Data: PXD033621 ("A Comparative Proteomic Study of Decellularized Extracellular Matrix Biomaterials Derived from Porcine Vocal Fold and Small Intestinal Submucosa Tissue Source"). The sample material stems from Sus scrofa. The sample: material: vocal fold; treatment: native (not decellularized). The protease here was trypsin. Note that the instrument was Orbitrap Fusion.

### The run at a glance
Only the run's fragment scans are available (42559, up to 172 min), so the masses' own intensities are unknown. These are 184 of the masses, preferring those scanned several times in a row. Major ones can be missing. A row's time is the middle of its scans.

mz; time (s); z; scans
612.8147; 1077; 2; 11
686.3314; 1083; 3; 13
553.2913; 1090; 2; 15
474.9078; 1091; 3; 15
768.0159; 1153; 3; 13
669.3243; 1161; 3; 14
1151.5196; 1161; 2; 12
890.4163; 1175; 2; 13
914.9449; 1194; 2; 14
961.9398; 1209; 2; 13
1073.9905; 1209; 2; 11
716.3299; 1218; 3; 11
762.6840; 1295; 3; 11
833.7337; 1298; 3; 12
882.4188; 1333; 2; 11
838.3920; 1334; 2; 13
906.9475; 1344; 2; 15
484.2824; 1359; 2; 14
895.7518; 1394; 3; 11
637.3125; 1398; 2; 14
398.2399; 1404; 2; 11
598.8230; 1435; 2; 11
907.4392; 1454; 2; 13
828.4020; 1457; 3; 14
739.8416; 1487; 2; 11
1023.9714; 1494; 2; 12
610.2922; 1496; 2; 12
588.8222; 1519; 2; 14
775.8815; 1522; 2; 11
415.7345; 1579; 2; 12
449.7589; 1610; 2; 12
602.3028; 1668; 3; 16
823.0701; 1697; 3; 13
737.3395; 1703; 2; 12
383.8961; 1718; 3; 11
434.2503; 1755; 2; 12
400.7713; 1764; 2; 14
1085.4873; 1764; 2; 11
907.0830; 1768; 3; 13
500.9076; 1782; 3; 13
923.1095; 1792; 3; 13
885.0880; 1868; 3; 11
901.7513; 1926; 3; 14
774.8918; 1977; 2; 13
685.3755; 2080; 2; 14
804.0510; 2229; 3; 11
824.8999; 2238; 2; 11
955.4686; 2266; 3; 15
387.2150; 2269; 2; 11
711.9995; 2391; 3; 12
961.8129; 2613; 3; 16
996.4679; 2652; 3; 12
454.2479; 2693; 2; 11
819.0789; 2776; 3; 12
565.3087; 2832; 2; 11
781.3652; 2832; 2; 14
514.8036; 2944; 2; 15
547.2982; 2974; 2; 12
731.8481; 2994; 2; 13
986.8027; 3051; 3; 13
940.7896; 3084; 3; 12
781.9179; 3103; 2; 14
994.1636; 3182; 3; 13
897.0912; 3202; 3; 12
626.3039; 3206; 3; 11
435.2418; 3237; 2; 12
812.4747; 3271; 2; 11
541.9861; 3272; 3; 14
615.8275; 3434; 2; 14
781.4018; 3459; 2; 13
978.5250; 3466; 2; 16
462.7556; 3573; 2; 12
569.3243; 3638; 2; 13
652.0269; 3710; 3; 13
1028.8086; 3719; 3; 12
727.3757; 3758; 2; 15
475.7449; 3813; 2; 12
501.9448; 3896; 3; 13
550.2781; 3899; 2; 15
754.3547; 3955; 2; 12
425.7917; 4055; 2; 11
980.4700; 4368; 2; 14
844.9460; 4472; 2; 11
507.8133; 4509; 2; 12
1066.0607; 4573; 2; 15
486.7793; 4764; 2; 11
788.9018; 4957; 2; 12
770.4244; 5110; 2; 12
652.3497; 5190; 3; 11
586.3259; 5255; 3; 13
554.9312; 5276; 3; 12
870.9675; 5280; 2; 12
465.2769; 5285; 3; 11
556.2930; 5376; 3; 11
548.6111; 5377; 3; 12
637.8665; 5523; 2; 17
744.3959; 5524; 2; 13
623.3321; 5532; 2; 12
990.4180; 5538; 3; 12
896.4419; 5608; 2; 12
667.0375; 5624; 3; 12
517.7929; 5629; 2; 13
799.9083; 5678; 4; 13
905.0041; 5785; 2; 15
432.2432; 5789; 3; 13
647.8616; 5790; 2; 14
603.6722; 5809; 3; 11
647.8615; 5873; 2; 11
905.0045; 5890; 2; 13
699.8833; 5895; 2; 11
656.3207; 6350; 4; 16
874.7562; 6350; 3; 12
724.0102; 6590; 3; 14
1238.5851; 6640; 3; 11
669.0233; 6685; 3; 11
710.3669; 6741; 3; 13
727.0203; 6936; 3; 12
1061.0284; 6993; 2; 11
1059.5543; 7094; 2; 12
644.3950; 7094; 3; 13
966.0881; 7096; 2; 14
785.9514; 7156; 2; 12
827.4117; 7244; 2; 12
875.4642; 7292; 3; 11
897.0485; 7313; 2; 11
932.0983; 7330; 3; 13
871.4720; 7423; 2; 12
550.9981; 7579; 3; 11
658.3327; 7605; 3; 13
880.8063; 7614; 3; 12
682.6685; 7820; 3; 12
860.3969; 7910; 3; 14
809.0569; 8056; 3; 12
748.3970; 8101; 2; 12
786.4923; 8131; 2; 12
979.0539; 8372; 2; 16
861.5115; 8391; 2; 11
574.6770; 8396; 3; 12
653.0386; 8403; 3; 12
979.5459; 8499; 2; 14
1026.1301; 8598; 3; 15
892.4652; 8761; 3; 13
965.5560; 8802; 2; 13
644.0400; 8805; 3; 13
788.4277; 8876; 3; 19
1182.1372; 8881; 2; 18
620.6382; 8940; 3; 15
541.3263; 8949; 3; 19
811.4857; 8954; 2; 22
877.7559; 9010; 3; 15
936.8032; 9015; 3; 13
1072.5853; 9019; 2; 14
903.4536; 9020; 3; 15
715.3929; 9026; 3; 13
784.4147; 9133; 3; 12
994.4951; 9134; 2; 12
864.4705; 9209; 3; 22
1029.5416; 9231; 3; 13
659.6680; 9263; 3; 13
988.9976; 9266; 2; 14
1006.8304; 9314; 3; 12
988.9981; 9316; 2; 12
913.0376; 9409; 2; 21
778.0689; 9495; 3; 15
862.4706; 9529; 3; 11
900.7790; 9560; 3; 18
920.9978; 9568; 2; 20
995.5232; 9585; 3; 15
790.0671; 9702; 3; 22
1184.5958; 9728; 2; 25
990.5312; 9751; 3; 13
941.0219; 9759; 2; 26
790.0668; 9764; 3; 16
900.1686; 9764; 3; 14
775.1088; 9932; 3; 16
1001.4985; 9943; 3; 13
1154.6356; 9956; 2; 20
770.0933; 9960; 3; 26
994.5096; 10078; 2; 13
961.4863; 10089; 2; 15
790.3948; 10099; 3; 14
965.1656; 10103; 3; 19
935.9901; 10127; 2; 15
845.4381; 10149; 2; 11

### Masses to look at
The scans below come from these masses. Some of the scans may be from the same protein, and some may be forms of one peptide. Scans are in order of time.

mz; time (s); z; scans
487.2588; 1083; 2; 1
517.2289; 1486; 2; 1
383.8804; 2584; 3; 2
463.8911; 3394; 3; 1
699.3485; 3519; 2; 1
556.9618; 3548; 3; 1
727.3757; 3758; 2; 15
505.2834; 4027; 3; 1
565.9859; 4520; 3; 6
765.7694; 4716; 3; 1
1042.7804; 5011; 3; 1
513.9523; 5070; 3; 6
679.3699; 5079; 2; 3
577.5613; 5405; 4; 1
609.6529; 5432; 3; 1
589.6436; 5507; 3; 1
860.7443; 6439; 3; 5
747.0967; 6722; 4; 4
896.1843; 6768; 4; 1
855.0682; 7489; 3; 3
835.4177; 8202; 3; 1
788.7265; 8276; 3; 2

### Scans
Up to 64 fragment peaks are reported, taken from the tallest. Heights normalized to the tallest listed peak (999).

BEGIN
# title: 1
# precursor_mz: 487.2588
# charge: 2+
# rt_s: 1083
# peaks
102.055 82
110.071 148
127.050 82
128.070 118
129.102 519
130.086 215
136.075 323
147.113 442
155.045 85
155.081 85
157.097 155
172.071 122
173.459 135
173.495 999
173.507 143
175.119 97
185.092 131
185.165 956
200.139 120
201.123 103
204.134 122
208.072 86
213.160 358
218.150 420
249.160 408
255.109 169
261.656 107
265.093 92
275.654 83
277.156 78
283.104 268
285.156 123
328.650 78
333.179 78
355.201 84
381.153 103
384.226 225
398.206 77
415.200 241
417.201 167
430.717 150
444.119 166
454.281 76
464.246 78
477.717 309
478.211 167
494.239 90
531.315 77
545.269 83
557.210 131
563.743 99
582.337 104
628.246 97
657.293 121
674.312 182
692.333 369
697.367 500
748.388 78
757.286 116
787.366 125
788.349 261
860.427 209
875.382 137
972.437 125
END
Best hit: LYDQHLGK, probability 0.99
Peaks accounted for:
| m/z | ion |
|---|---|
| 147.113 | y1 |
| 204.134 | y2 |
| 454.281 | y4 |
| 582.337 | y5 |
| 697.367 | y6 |
| 860.427 | y7 |
| 430.717 | y7 2+ |
| 277.156 | b2 |
| 657.293 | b5 |
| 129.102 | y1-H2O |
| 130.086 | y1-NH3 |
| 249.160 | a2 |
| 381.153 | internal DQH |
| 494.239 | internal DQHL |
| 110.071 | H immonium |
| 136.075 | Y immonium |

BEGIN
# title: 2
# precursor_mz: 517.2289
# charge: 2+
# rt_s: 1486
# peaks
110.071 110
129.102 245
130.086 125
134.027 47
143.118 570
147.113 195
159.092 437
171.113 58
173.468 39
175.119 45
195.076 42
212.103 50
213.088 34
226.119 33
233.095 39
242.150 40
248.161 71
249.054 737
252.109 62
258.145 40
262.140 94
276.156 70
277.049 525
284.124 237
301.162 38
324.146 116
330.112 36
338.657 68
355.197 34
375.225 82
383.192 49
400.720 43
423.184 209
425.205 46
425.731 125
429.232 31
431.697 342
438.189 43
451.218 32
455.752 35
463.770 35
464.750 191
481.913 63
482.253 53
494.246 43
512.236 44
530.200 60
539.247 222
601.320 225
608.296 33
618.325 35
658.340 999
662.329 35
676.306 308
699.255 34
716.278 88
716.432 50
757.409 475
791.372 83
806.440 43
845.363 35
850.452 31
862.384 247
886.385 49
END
Best hit: DC(+58.01)VGPEVEK, probability 0.99
Peaks accounted for:
| m/z | ion |
|---|---|
| 147.113 | y1 |
| 276.156 | y2 |
| 375.225 | y3 |
| 601.320 | y5 |
| 301.162 | y5 2+ |
| 658.340 | y6 |
| 757.409 | y7 |
| 277.049 | b2 |
| 129.102 | y1-H2O |
| 130.086 | y1-NH3 |
| 258.145 | y2-H2O |
| 249.054 | a2 |
| 284.124 | internal GPE |
| 383.192 | internal VGPE |
Probable co-eluting peptide: GIWHNYDK, 2+, precursor 516.75. Ions: b2 171.113, y2 262.140, y3 425.205, y4 539.247, b5 608.296, y5 676.306, y6 862.384, b7 886.385

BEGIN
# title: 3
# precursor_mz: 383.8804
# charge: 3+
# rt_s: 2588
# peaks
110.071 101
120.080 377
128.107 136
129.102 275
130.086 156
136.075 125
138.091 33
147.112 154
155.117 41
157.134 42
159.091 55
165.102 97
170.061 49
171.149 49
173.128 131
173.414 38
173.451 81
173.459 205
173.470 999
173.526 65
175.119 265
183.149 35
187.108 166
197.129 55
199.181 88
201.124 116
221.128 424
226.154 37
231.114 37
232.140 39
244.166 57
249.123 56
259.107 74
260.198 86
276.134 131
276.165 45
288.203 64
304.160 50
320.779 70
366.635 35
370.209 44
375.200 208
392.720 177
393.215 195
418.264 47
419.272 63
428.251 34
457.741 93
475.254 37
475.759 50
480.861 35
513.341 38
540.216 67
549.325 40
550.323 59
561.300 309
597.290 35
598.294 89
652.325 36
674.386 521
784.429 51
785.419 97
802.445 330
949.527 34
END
Best hit: VTFQLK(+58.01)AER, probability 0.75
Peaks accounted for:
| m/z | ion |
|---|---|
| 175.119 | y1 |
| 304.160 | y2 |
| 375.200 | y3 |
| 561.300 | y4 |
| 674.386 | y5 |
| 802.445 | y6 |
| 475.254 | y7 2+ |
| 201.124 | b2 |
| 784.429 | y6-H2O |
| 785.419 | y6-NH3 |
| 392.720 | y6-H2O 2+ |
| 393.215 | y6-NH3 2+ |
| 173.128 | a2 |
| 428.251 | internal QLK(+58.01) |
| 120.080 | F immonium |

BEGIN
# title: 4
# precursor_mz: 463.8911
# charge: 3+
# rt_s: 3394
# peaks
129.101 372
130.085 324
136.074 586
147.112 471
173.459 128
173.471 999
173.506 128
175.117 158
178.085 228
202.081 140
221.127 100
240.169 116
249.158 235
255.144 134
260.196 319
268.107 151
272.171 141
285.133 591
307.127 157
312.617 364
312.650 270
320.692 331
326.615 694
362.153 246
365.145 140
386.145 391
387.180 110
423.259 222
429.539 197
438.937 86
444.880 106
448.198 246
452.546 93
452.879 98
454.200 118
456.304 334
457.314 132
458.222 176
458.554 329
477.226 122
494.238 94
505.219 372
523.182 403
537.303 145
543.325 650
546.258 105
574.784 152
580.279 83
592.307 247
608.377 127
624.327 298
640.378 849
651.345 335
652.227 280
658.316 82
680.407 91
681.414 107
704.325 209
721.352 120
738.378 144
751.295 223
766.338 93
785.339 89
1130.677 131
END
Best hit: FHYGFNSNYLK, probability 0.99
Peaks accounted for:
| m/z | ion |
|---|---|
| 147.112 | y1 |
| 260.196 | y2 |
| 423.259 | y3 |
| 537.303 | y4 |
| 624.327 | y5 |
| 738.378 | y6 |
| 285.133 | b2 |
| 448.198 | b3 |
| 505.219 | b4 |
| 766.338 | b6 |
| 129.101 | y1-H2O |
| 130.085 | y1-NH3 |
| 721.352 | y6-NH3 |
| 477.226 | a4 |
| 458.222 | precursor-NH3 3+ |
| 365.145 | internal SNY |
| 136.074 | Y immonium |

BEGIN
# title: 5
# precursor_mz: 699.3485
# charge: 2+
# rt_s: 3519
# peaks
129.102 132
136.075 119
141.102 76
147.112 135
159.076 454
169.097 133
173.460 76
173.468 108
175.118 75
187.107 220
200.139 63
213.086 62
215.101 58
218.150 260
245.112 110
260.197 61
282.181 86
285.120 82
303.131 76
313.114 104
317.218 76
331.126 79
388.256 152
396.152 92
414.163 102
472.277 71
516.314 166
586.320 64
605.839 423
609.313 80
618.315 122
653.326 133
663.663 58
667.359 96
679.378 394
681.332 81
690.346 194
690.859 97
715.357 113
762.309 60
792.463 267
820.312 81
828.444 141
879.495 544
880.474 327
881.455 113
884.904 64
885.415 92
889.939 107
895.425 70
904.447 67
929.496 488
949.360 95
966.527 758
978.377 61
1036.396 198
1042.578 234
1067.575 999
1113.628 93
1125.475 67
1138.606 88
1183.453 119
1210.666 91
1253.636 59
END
Best hit: GSN(+0.98)ATSSLYQAVAK, probability 0.98
Peaks accounted for:
| m/z | ion |
|---|---|
| 147.112 | y1 |
| 218.150 | y2 |
| 317.218 | y3 |
| 388.256 | y4 |
| 516.314 | y5 |
| 679.378 | y6 |
| 792.463 | y7 |
| 879.495 | y8 |
| 966.527 | y9 |
| 1067.575 | y10 |
| 1138.606 | y11 |
| 1253.636 | y12 |
| 331.126 | b4 |
| 129.102 | y1-H2O |
| 200.139 | y2-H2O |
| 618.315 | y12-H2O 2+ |
| 313.114 | b4-H2O |
| 414.163 | b5-H2O |
| 303.131 | a4 |
| 690.346 | precursor-H2O 2+ |
| 136.075 | Y immonium |

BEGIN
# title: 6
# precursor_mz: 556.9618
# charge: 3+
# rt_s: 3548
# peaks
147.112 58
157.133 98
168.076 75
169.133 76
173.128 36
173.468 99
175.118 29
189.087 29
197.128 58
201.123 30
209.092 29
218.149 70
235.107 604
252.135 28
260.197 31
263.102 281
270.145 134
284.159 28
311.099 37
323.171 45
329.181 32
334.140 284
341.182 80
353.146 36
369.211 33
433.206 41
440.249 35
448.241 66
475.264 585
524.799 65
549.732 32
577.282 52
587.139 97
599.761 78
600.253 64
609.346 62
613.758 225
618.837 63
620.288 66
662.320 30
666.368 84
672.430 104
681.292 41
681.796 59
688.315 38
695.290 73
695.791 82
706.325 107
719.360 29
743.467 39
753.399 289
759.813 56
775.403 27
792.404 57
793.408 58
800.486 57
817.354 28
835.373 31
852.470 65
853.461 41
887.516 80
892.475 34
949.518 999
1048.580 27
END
Best hit: DFAVSTVPVSGPSHLR, probability 0.99
Peaks accounted for:
| m/z | ion |
|---|---|
| 175.118 | y1 |
| 609.346 | y5 |
| 666.368 | y6 |
| 753.399 | y7 |
| 852.470 | y8 |
| 949.518 | y9 |
| 475.264 | y9 2+ |
| 1048.580 | y10 |
| 524.799 | y10 2+ |
| 618.837 | y12 2+ |
| 263.102 | b2 |
| 334.140 | b3 |
| 433.206 | b4 |
| 235.107 | a2 |
| 169.133 | internal VP-CO |
| 173.128 | internal TV-CO |
| 189.087 | internal ST |
| 197.128 | internal VP |
| 201.123 | internal TV |
| 284.159 | internal PVS |
| 341.182 | internal PVSG |

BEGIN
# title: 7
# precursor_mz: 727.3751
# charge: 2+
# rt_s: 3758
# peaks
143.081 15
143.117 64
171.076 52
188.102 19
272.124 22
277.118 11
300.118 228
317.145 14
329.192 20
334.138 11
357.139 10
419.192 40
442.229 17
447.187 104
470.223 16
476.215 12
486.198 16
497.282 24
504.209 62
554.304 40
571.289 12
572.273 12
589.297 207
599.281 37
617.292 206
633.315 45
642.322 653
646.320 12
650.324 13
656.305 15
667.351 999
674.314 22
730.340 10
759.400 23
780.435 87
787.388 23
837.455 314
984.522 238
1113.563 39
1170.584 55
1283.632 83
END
Best hit: no reliable match

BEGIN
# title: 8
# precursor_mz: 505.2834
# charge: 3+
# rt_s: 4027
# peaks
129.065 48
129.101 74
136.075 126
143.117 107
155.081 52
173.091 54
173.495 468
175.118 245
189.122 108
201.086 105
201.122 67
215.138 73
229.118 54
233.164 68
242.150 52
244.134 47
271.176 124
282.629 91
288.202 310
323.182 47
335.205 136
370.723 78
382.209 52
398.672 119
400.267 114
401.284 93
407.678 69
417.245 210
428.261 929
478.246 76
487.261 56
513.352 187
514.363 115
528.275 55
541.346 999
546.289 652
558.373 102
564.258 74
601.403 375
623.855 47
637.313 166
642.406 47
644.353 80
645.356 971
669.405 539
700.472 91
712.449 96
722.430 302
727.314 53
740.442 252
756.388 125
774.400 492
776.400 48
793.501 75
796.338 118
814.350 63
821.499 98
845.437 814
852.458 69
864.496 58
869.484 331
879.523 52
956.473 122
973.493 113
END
Best hit: RASLLQAEVEELR, probability 0.99
Peaks accounted for:
| m/z | ion |
|---|---|
| 175.118 | y1 |
| 288.202 | y2 |
| 417.245 | y3 |
| 546.289 | y4 |
| 645.356 | y5 |
| 323.182 | y5 2+ |
| 774.400 | y6 |
| 845.437 | y7 |
| 973.493 | y8 |
| 428.261 | b4 |
| 541.346 | b5 |
| 271.176 | b5 2+ |
| 669.405 | b6 |
| 335.205 | b6 2+ |
| 740.442 | b7 |
| 370.723 | b7 2+ |
| 869.484 | b8 |
| 528.275 | y4-H2O |
| 756.388 | y6-H2O |
| 956.473 | y8-NH3 |
| 478.246 | y8-H2O 2+ |
| 722.430 | b7-H2O |
| 852.458 | b8-NH3 |
| 400.267 | a4 |
| 513.352 | a5 |
| 712.449 | a7 |
| 173.091 | internal AE-CO |
| 201.086 | internal AE |
| 201.122 | internal SL |
| 229.118 | internal EV |
| 242.150 | internal LQ |

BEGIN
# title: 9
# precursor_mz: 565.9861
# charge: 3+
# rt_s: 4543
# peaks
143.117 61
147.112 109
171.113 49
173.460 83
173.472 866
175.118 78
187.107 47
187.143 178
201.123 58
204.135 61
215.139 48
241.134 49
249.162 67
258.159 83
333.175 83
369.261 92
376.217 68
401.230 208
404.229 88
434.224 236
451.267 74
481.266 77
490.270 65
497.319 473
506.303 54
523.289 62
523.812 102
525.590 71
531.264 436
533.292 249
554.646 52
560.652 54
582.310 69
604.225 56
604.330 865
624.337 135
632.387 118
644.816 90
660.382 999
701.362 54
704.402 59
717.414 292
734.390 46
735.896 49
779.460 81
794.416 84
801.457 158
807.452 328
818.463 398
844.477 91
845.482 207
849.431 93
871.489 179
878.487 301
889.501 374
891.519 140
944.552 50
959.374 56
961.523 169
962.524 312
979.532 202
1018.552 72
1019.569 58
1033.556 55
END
Best hit: RVIQYFATIAVTGEK, probability 0.99
Peaks accounted for:
| m/z | ion |
|---|---|
| 147.112 | y1 |
| 333.175 | y3 |
| 434.224 | y4 |
| 533.292 | y5 |
| 604.330 | y6 |
| 717.414 | y7 |
| 818.463 | y8 |
| 889.501 | y9 |
| 369.261 | b3 |
| 497.319 | b4 |
| 249.162 | b4 2+ |
| 660.382 | b5 |
| 807.452 | b6 |
| 404.229 | b6 2+ |
| 878.487 | b7 |
| 979.532 | b8 |
| 490.270 | b8 2+ |
| 871.489 | y9-H2O |
| 1018.552 | y10-H2O |
| 961.523 | b8-H2O |
| 481.266 | b8-H2O 2+ |
| 632.387 | a5 |
| 779.460 | a6 |
| 143.117 | internal AV-CO |
| 171.113 | internal AV |
| 187.143 | internal TI-CO |
| 201.123 | internal VT |
| 215.139 | internal TI |

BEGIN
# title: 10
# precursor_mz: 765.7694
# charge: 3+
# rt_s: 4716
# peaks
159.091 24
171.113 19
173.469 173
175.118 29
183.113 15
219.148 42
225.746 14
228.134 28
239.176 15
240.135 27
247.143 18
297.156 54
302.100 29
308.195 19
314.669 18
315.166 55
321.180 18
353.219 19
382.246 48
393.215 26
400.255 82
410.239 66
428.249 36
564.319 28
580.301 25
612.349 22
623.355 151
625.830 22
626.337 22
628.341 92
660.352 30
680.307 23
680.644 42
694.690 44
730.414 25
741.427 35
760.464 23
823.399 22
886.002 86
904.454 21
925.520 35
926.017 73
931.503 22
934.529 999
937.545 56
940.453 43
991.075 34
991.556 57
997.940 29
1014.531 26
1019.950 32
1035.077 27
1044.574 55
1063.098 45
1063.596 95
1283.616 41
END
Best hit: GLGSLPPLRPQQNPVLPVAGER, probability 0.90
Peaks accounted for:
| m/z | ion |
|---|---|
| 175.118 | y1 |
| 628.341 | y6 |
| 741.427 | y7 |
| 937.545 | y9 |
| 886.002 | y16 2+ |
| 934.529 | y17 2+ |
| 991.075 | y18 2+ |
| 1063.098 | y20 2+ |
| 171.113 | b2 |
| 228.134 | b3 |
| 315.166 | b4 |
| 428.249 | b5 |
| 925.520 | y17-H2O 2+ |
| 926.017 | y17-NH3 2+ |
| 297.156 | b4-H2O |
| 410.239 | b5-H2O |
| 400.255 | a5 |
| 308.195 | internal LPP |
| 1063.596 | y20 2+ isotope |

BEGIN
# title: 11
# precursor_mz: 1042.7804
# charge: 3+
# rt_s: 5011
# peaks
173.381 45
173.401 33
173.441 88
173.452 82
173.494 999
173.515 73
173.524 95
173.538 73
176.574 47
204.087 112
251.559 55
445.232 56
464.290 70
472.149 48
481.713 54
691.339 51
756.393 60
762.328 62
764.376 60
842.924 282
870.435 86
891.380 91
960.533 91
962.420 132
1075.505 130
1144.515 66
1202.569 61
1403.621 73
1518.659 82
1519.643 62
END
Best hit: no confident match

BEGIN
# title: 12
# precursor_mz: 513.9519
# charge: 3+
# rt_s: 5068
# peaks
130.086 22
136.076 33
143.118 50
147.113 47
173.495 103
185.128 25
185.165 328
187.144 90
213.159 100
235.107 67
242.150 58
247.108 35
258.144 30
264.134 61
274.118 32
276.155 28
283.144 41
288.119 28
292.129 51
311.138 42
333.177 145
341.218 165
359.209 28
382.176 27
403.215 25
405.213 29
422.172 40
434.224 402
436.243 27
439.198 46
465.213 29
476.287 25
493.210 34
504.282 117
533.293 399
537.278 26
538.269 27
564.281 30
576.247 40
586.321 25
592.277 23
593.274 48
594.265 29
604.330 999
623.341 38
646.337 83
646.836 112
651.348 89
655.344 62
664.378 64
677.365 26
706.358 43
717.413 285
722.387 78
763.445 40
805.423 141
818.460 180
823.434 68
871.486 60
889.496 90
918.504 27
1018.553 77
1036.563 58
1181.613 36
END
Compared with scan 9, this peptide measures about 156.10 Da lighter. Recurring here: that scan's y1, y3, y4, y5, y6, y7, y8 and y9. Shifted by that mass: scan 9's b3 to 213.159 (b2 here), b4 to 341.218 (b3 here), b5 to 504.282 (b4 here), b6 to 651.348 (b5 here), b7 to 722.387 (b6 here).
Best hit: VIQYFATIAVTGEK, probability 0.99
Peaks accounted for:
| m/z | ion |
|---|---|
| 147.113 | y1 |
| 276.155 | y2 |
| 333.177 | y3 |
| 434.224 | y4 |
| 533.293 | y5 |
| 604.330 | y6 |
| 717.413 | y7 |
| 359.209 | y7 2+ |
| 818.460 | y8 |
| 889.496 | y9 |
| 1036.563 | y10 |
| 213.159 | b2 |
| 341.218 | b3 |
| 504.282 | b4 |
| 651.348 | b5 |
| 722.387 | b6 |
| 823.434 | b7 |
| 130.086 | y1-NH3 |
| 258.144 | y2-H2O |
| 586.321 | y6-H2O |
| 871.486 | y9-H2O |
| 436.243 | y9-H2O 2+ |
| 1018.553 | y10-H2O |
| 1181.613 | y11-H2O |
| 655.344 | y12-H2O 2+ |
| 805.423 | b7-H2O |
| 918.504 | b8-H2O |
| 185.165 | a2 |
| 476.287 | a4 |
| 185.128 | internal IA |
| 242.150 | internal IQ |
| 264.134 | internal QY-CO |
| 283.144 | internal YF-CO |
| 288.119 | internal TGE |
| 292.129 | internal QY |
| 311.138 | internal YF |
| 382.176 | internal YFA |
| 405.213 | internal IQY |
| 439.198 | internal QYF |
| 136.076 | Y immonium |

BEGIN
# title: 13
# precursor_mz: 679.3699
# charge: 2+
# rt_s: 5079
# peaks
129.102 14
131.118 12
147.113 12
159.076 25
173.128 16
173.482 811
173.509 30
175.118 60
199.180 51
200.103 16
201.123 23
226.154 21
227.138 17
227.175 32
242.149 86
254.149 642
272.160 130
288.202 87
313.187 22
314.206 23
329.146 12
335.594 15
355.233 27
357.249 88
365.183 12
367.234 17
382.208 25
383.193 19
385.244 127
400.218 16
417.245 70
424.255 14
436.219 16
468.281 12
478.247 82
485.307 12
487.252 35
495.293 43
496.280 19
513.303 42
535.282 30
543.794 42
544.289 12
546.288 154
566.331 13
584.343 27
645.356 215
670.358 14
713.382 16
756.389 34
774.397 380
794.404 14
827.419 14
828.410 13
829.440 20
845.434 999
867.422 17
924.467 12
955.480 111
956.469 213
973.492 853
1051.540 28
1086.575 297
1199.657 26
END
Relative to scan 8, the neutral mass is about 156.10 Da lighter. The peaks in common include scan 8's y1, y2, y3, y4, y5, y6, y7 and y8. Moved by the same mass: that scan's b4 to 272.160 (b3 here), b5 to 385.244 (b4 here), b6 to 513.303 (b5 here), b7 to 584.343 (b6 here), b8 to 713.382 (b7 here).
Best hit: ASLLQAEVEELR, probability 0.99
Peaks accounted for:
| m/z | ion |
|---|---|
| 175.118 | y1 |
| 288.202 | y2 |
| 417.245 | y3 |
| 546.288 | y4 |
| 645.356 | y5 |
| 774.397 | y6 |
| 845.434 | y7 |
| 973.492 | y8 |
| 487.252 | y8 2+ |
| 1086.575 | y9 |
| 543.794 | y9 2+ |
| 1199.657 | y10 |
| 159.076 | b2 |
| 272.160 | b3 |
| 385.244 | b4 |
| 513.303 | b5 |
| 584.343 | b6 |
| 713.382 | b7 |
| 400.218 | y3-NH3 |
| 756.389 | y6-H2O |
| 827.419 | y7-H2O |
| 828.410 | y7-NH3 |
| 955.480 | y8-H2O |
| 956.469 | y8-NH3 |
| 478.247 | y8-H2O 2+ |
| 535.282 | y9-NH3 2+ |
| 254.149 | b3-H2O |
| 367.234 | b4-H2O |
| 495.293 | b5-H2O |
| 496.280 | b5-NH3 |
| 566.331 | b6-H2O |
| 924.467 | b9-NH3 |
| 357.249 | a4 |
| 485.307 | a5 |
| 670.358 | precursor-H2O 2+ |
| 173.128 | internal SL-CO |
| 199.180 | internal LL-CO |
| 200.103 | internal QA |
| 201.123 | internal SL |
| 227.175 | internal LL |
| 242.149 | internal LQ |
| 313.187 | internal LQA |
| 314.206 | internal SLL |
| 329.146 | internal QAE |
| 355.233 | internal LLQ |

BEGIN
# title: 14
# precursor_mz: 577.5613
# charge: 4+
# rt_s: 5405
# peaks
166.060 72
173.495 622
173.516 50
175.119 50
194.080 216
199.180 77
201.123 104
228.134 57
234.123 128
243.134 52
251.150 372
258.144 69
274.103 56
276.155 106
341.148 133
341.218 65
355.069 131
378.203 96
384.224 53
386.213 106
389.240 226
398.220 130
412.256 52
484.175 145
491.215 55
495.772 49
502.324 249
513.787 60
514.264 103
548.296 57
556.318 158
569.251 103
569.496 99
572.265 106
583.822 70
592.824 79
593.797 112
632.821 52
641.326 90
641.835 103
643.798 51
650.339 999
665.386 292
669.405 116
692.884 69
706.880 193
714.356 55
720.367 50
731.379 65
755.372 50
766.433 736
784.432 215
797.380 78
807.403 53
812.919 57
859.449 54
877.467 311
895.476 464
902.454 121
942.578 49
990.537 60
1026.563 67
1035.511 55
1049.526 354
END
Best hit: IHFGTTGKLASADIETYLLEK, probability 0.99
Peaks accounted for:
| m/z | ion |
|---|---|
| 276.155 | y2 |
| 389.240 | y3 |
| 502.324 | y4 |
| 665.386 | y5 |
| 766.433 | y6 |
| 895.476 | y7 |
| 641.326 | y11 2+ |
| 251.150 | b2 |
| 398.220 | b3 |
| 714.356 | b7 |
| 1026.563 | b10 |
| 513.787 | b10 2+ |
| 592.824 | b12 2+ |
| 650.339 | b13 2+ |
| 706.880 | b14 2+ |
| 258.144 | y2-H2O |
| 877.467 | y7-H2O |
| 495.772 | y8-H2O 2+ |
| 632.821 | y11-NH3 2+ |
| 583.822 | b12-H2O 2+ |
| 812.919 | b16-H2O 2+ |
| 243.134 | internal IE |
| 274.103 | internal SAD |
| 378.203 | internal TYL |

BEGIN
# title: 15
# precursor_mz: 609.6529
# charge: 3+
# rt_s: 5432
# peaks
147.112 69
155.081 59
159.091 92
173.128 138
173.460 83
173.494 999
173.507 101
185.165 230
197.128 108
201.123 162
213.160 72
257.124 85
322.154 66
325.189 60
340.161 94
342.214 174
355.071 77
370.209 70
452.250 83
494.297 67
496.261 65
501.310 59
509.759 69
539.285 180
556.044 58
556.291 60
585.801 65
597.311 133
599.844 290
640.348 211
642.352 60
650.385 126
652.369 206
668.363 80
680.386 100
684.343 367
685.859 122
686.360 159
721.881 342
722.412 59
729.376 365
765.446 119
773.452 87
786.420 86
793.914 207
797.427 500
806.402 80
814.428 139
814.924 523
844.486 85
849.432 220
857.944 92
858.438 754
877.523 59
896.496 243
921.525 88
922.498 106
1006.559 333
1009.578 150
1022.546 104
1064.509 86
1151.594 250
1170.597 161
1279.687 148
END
Best hit: AGAGLSSLC(+58.01)LVLSTRPHS, probability 0.99
Peaks accounted for:
| m/z | ion |
|---|---|
| 340.161 | y3 |
| 496.261 | y4 |
| 597.311 | y5 |
| 684.343 | y6 |
| 797.427 | y7 |
| 896.496 | y8 |
| 1009.578 | y9 |
| 1170.597 | y10 |
| 585.801 | y10 2+ |
| 685.859 | y12 2+ |
| 729.376 | y13 2+ |
| 814.428 | y15 2+ |
| 257.124 | b4 |
| 370.209 | b5 |
| 322.154 | y3-H2O |
| 342.214 | a5 |
| 686.360 | y12 2+ isotope |

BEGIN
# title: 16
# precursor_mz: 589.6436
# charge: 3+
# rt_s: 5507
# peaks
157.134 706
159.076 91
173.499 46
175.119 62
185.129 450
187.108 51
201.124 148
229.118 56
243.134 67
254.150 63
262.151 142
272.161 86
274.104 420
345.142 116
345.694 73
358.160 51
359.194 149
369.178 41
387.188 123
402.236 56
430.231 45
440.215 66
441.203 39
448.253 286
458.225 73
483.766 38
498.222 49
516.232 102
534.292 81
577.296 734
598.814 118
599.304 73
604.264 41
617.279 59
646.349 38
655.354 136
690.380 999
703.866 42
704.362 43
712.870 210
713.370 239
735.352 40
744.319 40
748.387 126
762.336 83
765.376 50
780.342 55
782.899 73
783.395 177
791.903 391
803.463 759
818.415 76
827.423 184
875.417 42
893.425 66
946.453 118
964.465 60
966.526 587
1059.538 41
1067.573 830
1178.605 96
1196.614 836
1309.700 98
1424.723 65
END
Best hit: LASADIETYLLEK(+58.01)SR, probability 0.75
Peaks accounted for:
| m/z | ion |
|---|---|
| 175.119 | y1 |
| 262.151 | y2 |
| 448.253 | y3 |
| 577.296 | y4 |
| 690.380 | y5 |
| 345.694 | y5 2+ |
| 803.463 | y6 |
| 402.236 | y6 2+ |
| 966.526 | y7 |
| 483.766 | y7 2+ |
| 1067.573 | y8 |
| 534.292 | y8 2+ |
| 1196.614 | y9 |
| 598.814 | y9 2+ |
| 1309.700 | y10 |
| 655.354 | y10 2+ |
| 1424.723 | y11 |
| 712.870 | y11 2+ |
| 748.387 | y12 2+ |
| 791.903 | y13 2+ |
| 827.423 | y14 2+ |
| 185.129 | b2 |
| 272.161 | b3 |
| 458.225 | b5 |
| 964.465 | b9 |
| 1178.605 | y9-H2O |
| 646.349 | y10-H2O 2+ |
| 703.866 | y11-H2O 2+ |
| 704.362 | y11-NH3 2+ |
| 782.899 | y13-H2O 2+ |
| 818.415 | y14-H2O 2+ |
| 254.150 | b3-H2O |
| 440.215 | b5-H2O |
| 783.395 | b8-H2O |
| 946.453 | b9-H2O |
| 1059.538 | b10-H2O |
| 157.134 | a2 |
| 430.231 | a5 |
| 159.076 | internal AS |
| 201.124 | internal DI-CO |
| 229.118 | internal DI |
| 243.134 | internal IE |
| 274.104 | internal SAD |
| 345.142 | internal ASAD |
| 358.160 | internal DIE |
| 387.188 | internal SADI |
| 713.370 | y11 2+ isotope |

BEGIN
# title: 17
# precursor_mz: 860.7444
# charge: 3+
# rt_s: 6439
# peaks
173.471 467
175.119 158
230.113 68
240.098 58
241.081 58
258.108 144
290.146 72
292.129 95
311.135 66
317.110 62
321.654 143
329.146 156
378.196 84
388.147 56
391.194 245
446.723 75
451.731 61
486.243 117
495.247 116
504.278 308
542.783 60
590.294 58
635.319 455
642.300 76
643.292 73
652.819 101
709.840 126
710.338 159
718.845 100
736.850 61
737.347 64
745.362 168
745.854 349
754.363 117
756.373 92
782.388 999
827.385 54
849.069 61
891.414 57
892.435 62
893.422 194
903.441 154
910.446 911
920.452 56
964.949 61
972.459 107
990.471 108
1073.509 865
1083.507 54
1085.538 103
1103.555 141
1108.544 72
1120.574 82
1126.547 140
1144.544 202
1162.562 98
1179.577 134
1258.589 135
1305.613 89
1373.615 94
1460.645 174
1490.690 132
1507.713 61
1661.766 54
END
Best hit: QEAPPHIFSISDNAYQFMLTDR, probability 0.99
Peaks accounted for:
| m/z | ion |
|---|---|
| 175.119 | y1 |
| 290.146 | y2 |
| 391.194 | y3 |
| 504.278 | y4 |
| 635.319 | y5 |
| 782.388 | y6 |
| 910.446 | y7 |
| 1073.509 | y8 |
| 1144.544 | y9 |
| 1258.589 | y10 |
| 1373.615 | y11 |
| 1460.645 | y12 |
| 1126.547 | y19 2+ |
| 258.108 | b2 |
| 329.146 | b3 |
| 1120.574 | b10 |
| 718.845 | b13 2+ |
| 1507.713 | b14 |
| 754.363 | b14 2+ |
| 892.435 | y7-H2O |
| 893.422 | y7-NH3 |
| 446.723 | y7-H2O 2+ |
| 240.098 | b2-H2O |
| 241.081 | b2-NH3 |
| 311.135 | b3-H2O |
| 642.300 | b6-H2O |
| 321.654 | b6-H2O 2+ |
| 756.373 | b7-NH3 |
| 378.196 | b7-H2O 2+ |
| 903.441 | b8-NH3 |
| 451.731 | b8-H2O 2+ |
| 990.471 | b9-NH3 |
| 495.247 | b9-H2O 2+ |
| 1103.555 | b10-NH3 |
| 1305.613 | b12-NH3 |
| 652.819 | b12-H2O 2+ |
| 709.840 | b13-H2O 2+ |
| 710.338 | b13-NH3 2+ |
| 1490.690 | b14-NH3 |
| 745.362 | b14-H2O 2+ |
| 745.854 | b14-NH3 2+ |
| 827.385 | b15-NH3 2+ |
| 891.414 | b16-NH3 2+ |
| 964.949 | b17-NH3 2+ |
| 230.113 | a2 |
| 292.129 | internal YQ |
| 317.110 | internal SDN |
| 388.147 | internal SDNA |

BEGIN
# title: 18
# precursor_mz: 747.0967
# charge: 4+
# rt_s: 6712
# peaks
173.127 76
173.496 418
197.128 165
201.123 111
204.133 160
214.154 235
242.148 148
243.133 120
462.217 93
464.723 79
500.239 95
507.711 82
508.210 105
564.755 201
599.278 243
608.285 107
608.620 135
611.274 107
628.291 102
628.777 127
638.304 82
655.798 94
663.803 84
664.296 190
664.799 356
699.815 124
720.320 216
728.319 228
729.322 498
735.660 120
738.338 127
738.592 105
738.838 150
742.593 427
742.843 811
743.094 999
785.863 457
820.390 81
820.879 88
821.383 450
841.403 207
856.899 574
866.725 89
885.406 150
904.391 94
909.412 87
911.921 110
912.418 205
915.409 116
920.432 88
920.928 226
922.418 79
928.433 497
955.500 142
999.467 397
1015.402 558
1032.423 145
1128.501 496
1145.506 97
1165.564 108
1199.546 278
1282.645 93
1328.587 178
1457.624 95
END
Best hit: QLEQEKC(+58.01)DIQAALEEAEASLEHEEGK, probability 0.99
Peaks accounted for:
| m/z | ion |
|---|---|
| 204.133 | y2 |
| 462.217 | y4 |
| 599.278 | y5 |
| 728.319 | y6 |
| 841.403 | y7 |
| 928.433 | y8 |
| 464.723 | y8 2+ |
| 999.467 | y9 |
| 500.239 | y9 2+ |
| 1128.501 | y10 |
| 564.755 | y10 2+ |
| 1199.546 | y11 |
| 1328.587 | y12 |
| 664.799 | y12 2+ |
| 1457.624 | y13 |
| 729.322 | y13 2+ |
| 785.863 | y14 2+ |
| 821.383 | y15 2+ |
| 856.899 | y16 2+ |
| 920.928 | y17 2+ |
| 915.409 | y24 3+ |
| 242.148 | b2 |
| 628.291 | b5 |
| 1032.423 | b8 |
| 1145.506 | b9 |
| 655.798 | y12-H2O 2+ |
| 720.320 | y13-H2O 2+ |
| 911.921 | y17-H2O 2+ |
| 912.418 | y17-NH3 2+ |
| 611.274 | b5-NH3 |
| 1015.402 | b8-NH3 |
| 507.711 | b8-H2O 2+ |
| 508.210 | b8-NH3 2+ |
| 628.777 | b10-NH3 2+ |
| 663.803 | b11-H2O 2+ |
| 664.296 | b11-NH3 2+ |
| 699.815 | b12-NH3 2+ |
| 820.390 | b14-H2O 2+ |
| 820.879 | b14-NH3 2+ |
| 885.406 | b15-NH3 2+ |
| 920.432 | b16-H2O 2+ |
| 214.154 | a2 |
| 742.593 | precursor-H2O 4+ |
| 742.843 | precursor-NH3 4+ |
| 173.127 | internal SL-CO |
| 201.123 | internal SL |
| 243.133 | internal LE |
| 743.094 | precursor-NH3 4+ isotope |

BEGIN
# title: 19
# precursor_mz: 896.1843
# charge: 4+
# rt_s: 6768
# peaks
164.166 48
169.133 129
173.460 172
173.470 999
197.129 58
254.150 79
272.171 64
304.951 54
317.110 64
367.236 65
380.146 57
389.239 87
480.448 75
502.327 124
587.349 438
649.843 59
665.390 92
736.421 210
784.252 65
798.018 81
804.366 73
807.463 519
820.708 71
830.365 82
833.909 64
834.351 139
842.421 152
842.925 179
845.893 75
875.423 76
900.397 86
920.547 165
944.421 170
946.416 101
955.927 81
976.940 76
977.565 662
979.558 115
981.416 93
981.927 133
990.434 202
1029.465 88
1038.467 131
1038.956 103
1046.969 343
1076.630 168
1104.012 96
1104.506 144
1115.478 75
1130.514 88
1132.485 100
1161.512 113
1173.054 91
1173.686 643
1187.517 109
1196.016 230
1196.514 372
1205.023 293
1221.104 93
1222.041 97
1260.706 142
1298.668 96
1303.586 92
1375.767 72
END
Best hit: ESGYM(+15.99)HIQSTKPDTVGC(+58.01)ALNDSPVGLAAYILEK, probability 0.90
Peaks accounted for:
| m/z | ion |
|---|---|
| 389.239 | y3 |
| 502.327 | y4 |
| 665.390 | y5 |
| 736.421 | y6 |
| 807.463 | y7 |
| 920.547 | y8 |
| 977.565 | y9 |
| 1076.630 | y10 |
| 1173.686 | y11 |
| 587.349 | y11 2+ |
| 1260.706 | y12 |
| 1375.767 | y13 |
| 834.351 | b7 |
| 845.893 | b15 2+ |
| 990.434 | b18 2+ |
| 1046.969 | b19 2+ |
| 1104.012 | b20 2+ |
| 1161.512 | b21 2+ |
| 1205.023 | b22 2+ |
| 1132.485 | b10-H2O |
| 981.416 | b18-H2O 2+ |
| 981.927 | b18-NH3 2+ |
| 1038.467 | b19-NH3 2+ |
| 1196.016 | b22-H2O 2+ |
| 1196.514 | b22-NH3 2+ |
| 169.133 | internal PV-CO |
| 197.129 | internal PV |
| 254.150 | internal PVG |
| 317.110 | internal NDS |
| 367.236 | internal PVGL |
| 1104.506 | b20 2+ isotope |

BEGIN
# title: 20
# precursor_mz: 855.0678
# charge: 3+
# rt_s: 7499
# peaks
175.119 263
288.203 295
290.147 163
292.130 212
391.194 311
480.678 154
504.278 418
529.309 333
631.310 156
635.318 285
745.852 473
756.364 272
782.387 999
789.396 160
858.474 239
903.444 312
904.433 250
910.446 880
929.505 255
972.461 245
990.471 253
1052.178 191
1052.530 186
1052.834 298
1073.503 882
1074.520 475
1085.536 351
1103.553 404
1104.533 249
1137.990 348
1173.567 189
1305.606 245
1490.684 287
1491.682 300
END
Relative to scan 17, the neutral mass is about 17.03 Da lighter. Recurring here: that scan's y1, y2, y3, y4, y5, y6, y7 and y8. Shifted by that mass, divided by the ion's charge: that scan's b10 to 1103.553, b14 to 1490.684, b14 2+ to 745.852.
Best hit: (-17.03)-QEAPPHIFSISDNAYQFMLTDR, probability 0.99
Peaks accounted for:
| m/z | ion |
|---|---|
| 175.119 | y1 |
| 290.147 | y2 |
| 391.194 | y3 |
| 504.278 | y4 |
| 635.318 | y5 |
| 782.387 | y6 |
| 910.446 | y7 |
| 1073.503 | y8 |
| 904.433 | y15 2+ |
| 756.364 | b7 |
| 903.444 | b8 |
| 990.471 | b9 |
| 1103.553 | b10 |
| 1305.606 | b12 |
| 1490.684 | b14 |
| 745.852 | b14 2+ |
| 972.461 | b9-H2O |
| 1085.536 | b10-H2O |
| 1173.567 | b11-NH3 |
| 292.130 | internal YQ |
| 1491.682 | b14 isotope |

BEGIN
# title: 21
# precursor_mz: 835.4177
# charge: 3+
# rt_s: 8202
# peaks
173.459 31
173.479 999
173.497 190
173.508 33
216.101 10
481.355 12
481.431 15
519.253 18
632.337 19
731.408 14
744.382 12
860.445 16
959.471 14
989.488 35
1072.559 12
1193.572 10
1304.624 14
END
Best hit: K(+58.01)LESDISQLQSEVEEVIQESR, probability 0.35
Peaks accounted for:
| m/z | ion |
|---|---|
| 519.253 | y4 |
| 632.337 | y5 |
| 731.408 | y6 |
| 860.445 | y7 |
| 989.488 | y8 |
| 1304.624 | y11 |
| 744.382 | b6 |
| 959.471 | b8 |
| 1072.559 | b9 |

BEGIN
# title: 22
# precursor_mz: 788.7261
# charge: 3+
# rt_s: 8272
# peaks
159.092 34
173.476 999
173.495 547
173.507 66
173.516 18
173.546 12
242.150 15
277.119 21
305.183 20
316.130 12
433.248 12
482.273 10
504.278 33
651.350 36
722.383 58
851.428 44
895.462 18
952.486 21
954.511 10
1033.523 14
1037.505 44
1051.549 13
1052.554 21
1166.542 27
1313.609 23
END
Best hit: QIVWN(+0.98)GPVGVFEWEAFAQGTK, probability 0.90
Peaks accounted for:
| m/z | ion |
|---|---|
| 305.183 | y3 |
| 433.248 | y4 |
| 504.278 | y5 |
| 651.350 | y6 |
| 722.383 | y7 |
| 851.428 | y8 |
| 1037.505 | y9 |
| 1166.542 | y10 |
| 1313.609 | y11 |
| 242.150 | b2 |
| 895.462 | b8 |
| 952.486 | b9 |
| 1051.549 | b10 |
| 159.092 | W immonium |

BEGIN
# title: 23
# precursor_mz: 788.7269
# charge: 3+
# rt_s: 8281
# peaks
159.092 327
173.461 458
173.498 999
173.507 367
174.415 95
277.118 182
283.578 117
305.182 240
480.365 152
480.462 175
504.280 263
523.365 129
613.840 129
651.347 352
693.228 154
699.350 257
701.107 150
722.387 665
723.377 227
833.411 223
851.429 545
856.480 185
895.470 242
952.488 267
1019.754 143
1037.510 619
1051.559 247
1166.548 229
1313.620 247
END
Same precursor as scan 22 and at about the same time. Shared peaks include scan 22's y3, y5, y6, y7, y8, y9, y10 and y11.
Best hit: QIVWN(+0.98)GPVGVFEWEAFAQGTK, probability 0.95
Peaks accounted for:
| m/z | ion |
|---|---|
| 305.182 | y3 |
| 504.280 | y5 |
| 651.347 | y6 |
| 722.387 | y7 |
| 851.429 | y8 |
| 1037.510 | y9 |
| 1166.548 | y10 |
| 1313.620 | y11 |
| 833.411 | y15 2+ |
| 699.350 | b6 |
| 895.470 | b8 |
| 952.488 | b9 |
| 1051.559 | b10 |
| 277.118 | internal FE |
| 159.092 | W immonium |

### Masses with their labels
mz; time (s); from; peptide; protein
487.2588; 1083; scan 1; LYDQHLGK; a variant or close relative of MYH1
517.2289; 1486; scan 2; DC(+58.01)VGPEVEK; PGK1
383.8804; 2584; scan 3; VTFQLK(+58.01)AER (uncertain); MYH1 (or a close relative), if the peptide is right
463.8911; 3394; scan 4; FHYGFNSNYLK; EPHX1
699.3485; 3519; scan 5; GSN(+0.98)ATSSLYQAVAK; Cytochrome b-c1 complex subunit 2, mitochondrial (A0A480ZC83)
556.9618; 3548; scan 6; DFAVSTVPVSGPSHLR; DDAH2
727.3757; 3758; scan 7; no label; -
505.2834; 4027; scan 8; RASLLQAEVEELR; a variant or close relative of MYH1
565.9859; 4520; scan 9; RVIQYFATIAVTGEK; MYH1 (or a close relative)
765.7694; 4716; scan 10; GLGSLPPLRPQQNPVLPVAGER; MARS1
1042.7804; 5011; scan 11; no label; -
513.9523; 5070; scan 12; VIQYFATIAVTGEK; MYH1 (or a close relative)
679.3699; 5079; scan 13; ASLLQAEVEELR; a variant or close relative of MYH1
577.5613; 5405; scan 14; IHFGTTGKLASADIETYLLEK; MYH1 (or a close relative)
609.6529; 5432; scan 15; AGAGLSSLC(+58.01)LVLSTRPHS; DDAH2
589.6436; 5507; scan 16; LASADIETYLLEK(+58.01)SR (uncertain); MYH1 (or a close relative), if the peptide is right
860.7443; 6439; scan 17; QEAPPHIFSISDNAYQFMLTDR; MYH1 (or a close relative)
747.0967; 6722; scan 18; QLEQEKC(+58.01)DIQAALEEAEASLEHEEGK; a variant or close relative of MYH1
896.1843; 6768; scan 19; ESGYM(+15.99)HIQSTKPDTVGC(+58.01)ALNDSPVGLAAYILEK; EPHX1
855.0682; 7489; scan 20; (-17.03)-QEAPPHIFSISDNAYQFMLTDR; MYH1 (or a close relative)
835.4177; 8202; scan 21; K(+58.01)LESDISQLQSEVEEVIQESR (only a guess); a variant or close relative of MYH1, if the peptide is right
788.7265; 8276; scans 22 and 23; QIVWN(+0.98)GPVGVFEWEAFAQGTK; PGK1

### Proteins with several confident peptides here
- Scans 1, 8, 9, 12, 13, 14, 17, 18 and 20: 8 peptides of Myosin-1 (MYH1, Q9TV61) or of its close relatives. Scans 3, 16 and 21 may belong here too.
- Scans 2, 22 and 23: 2 peptides of Phosphoglycerate kinase 1 (PGK1, Q7SIB7). These scans cover residues 98-106 and 333-353 of its 417 residues.
- Scans 4 and 19: 2 peptides of Epoxide hydrolase 1 (EPHX1, P79381). These scans cover residues 81-91 and 295-327 of its 454 residues.
- Scans 6 and 15: 2 peptides of DDAH family member 2, ADMA-independent (DDAH2, A0A8D0QC41). These scans cover residues 158-173 and 268-285 of its 285 residues.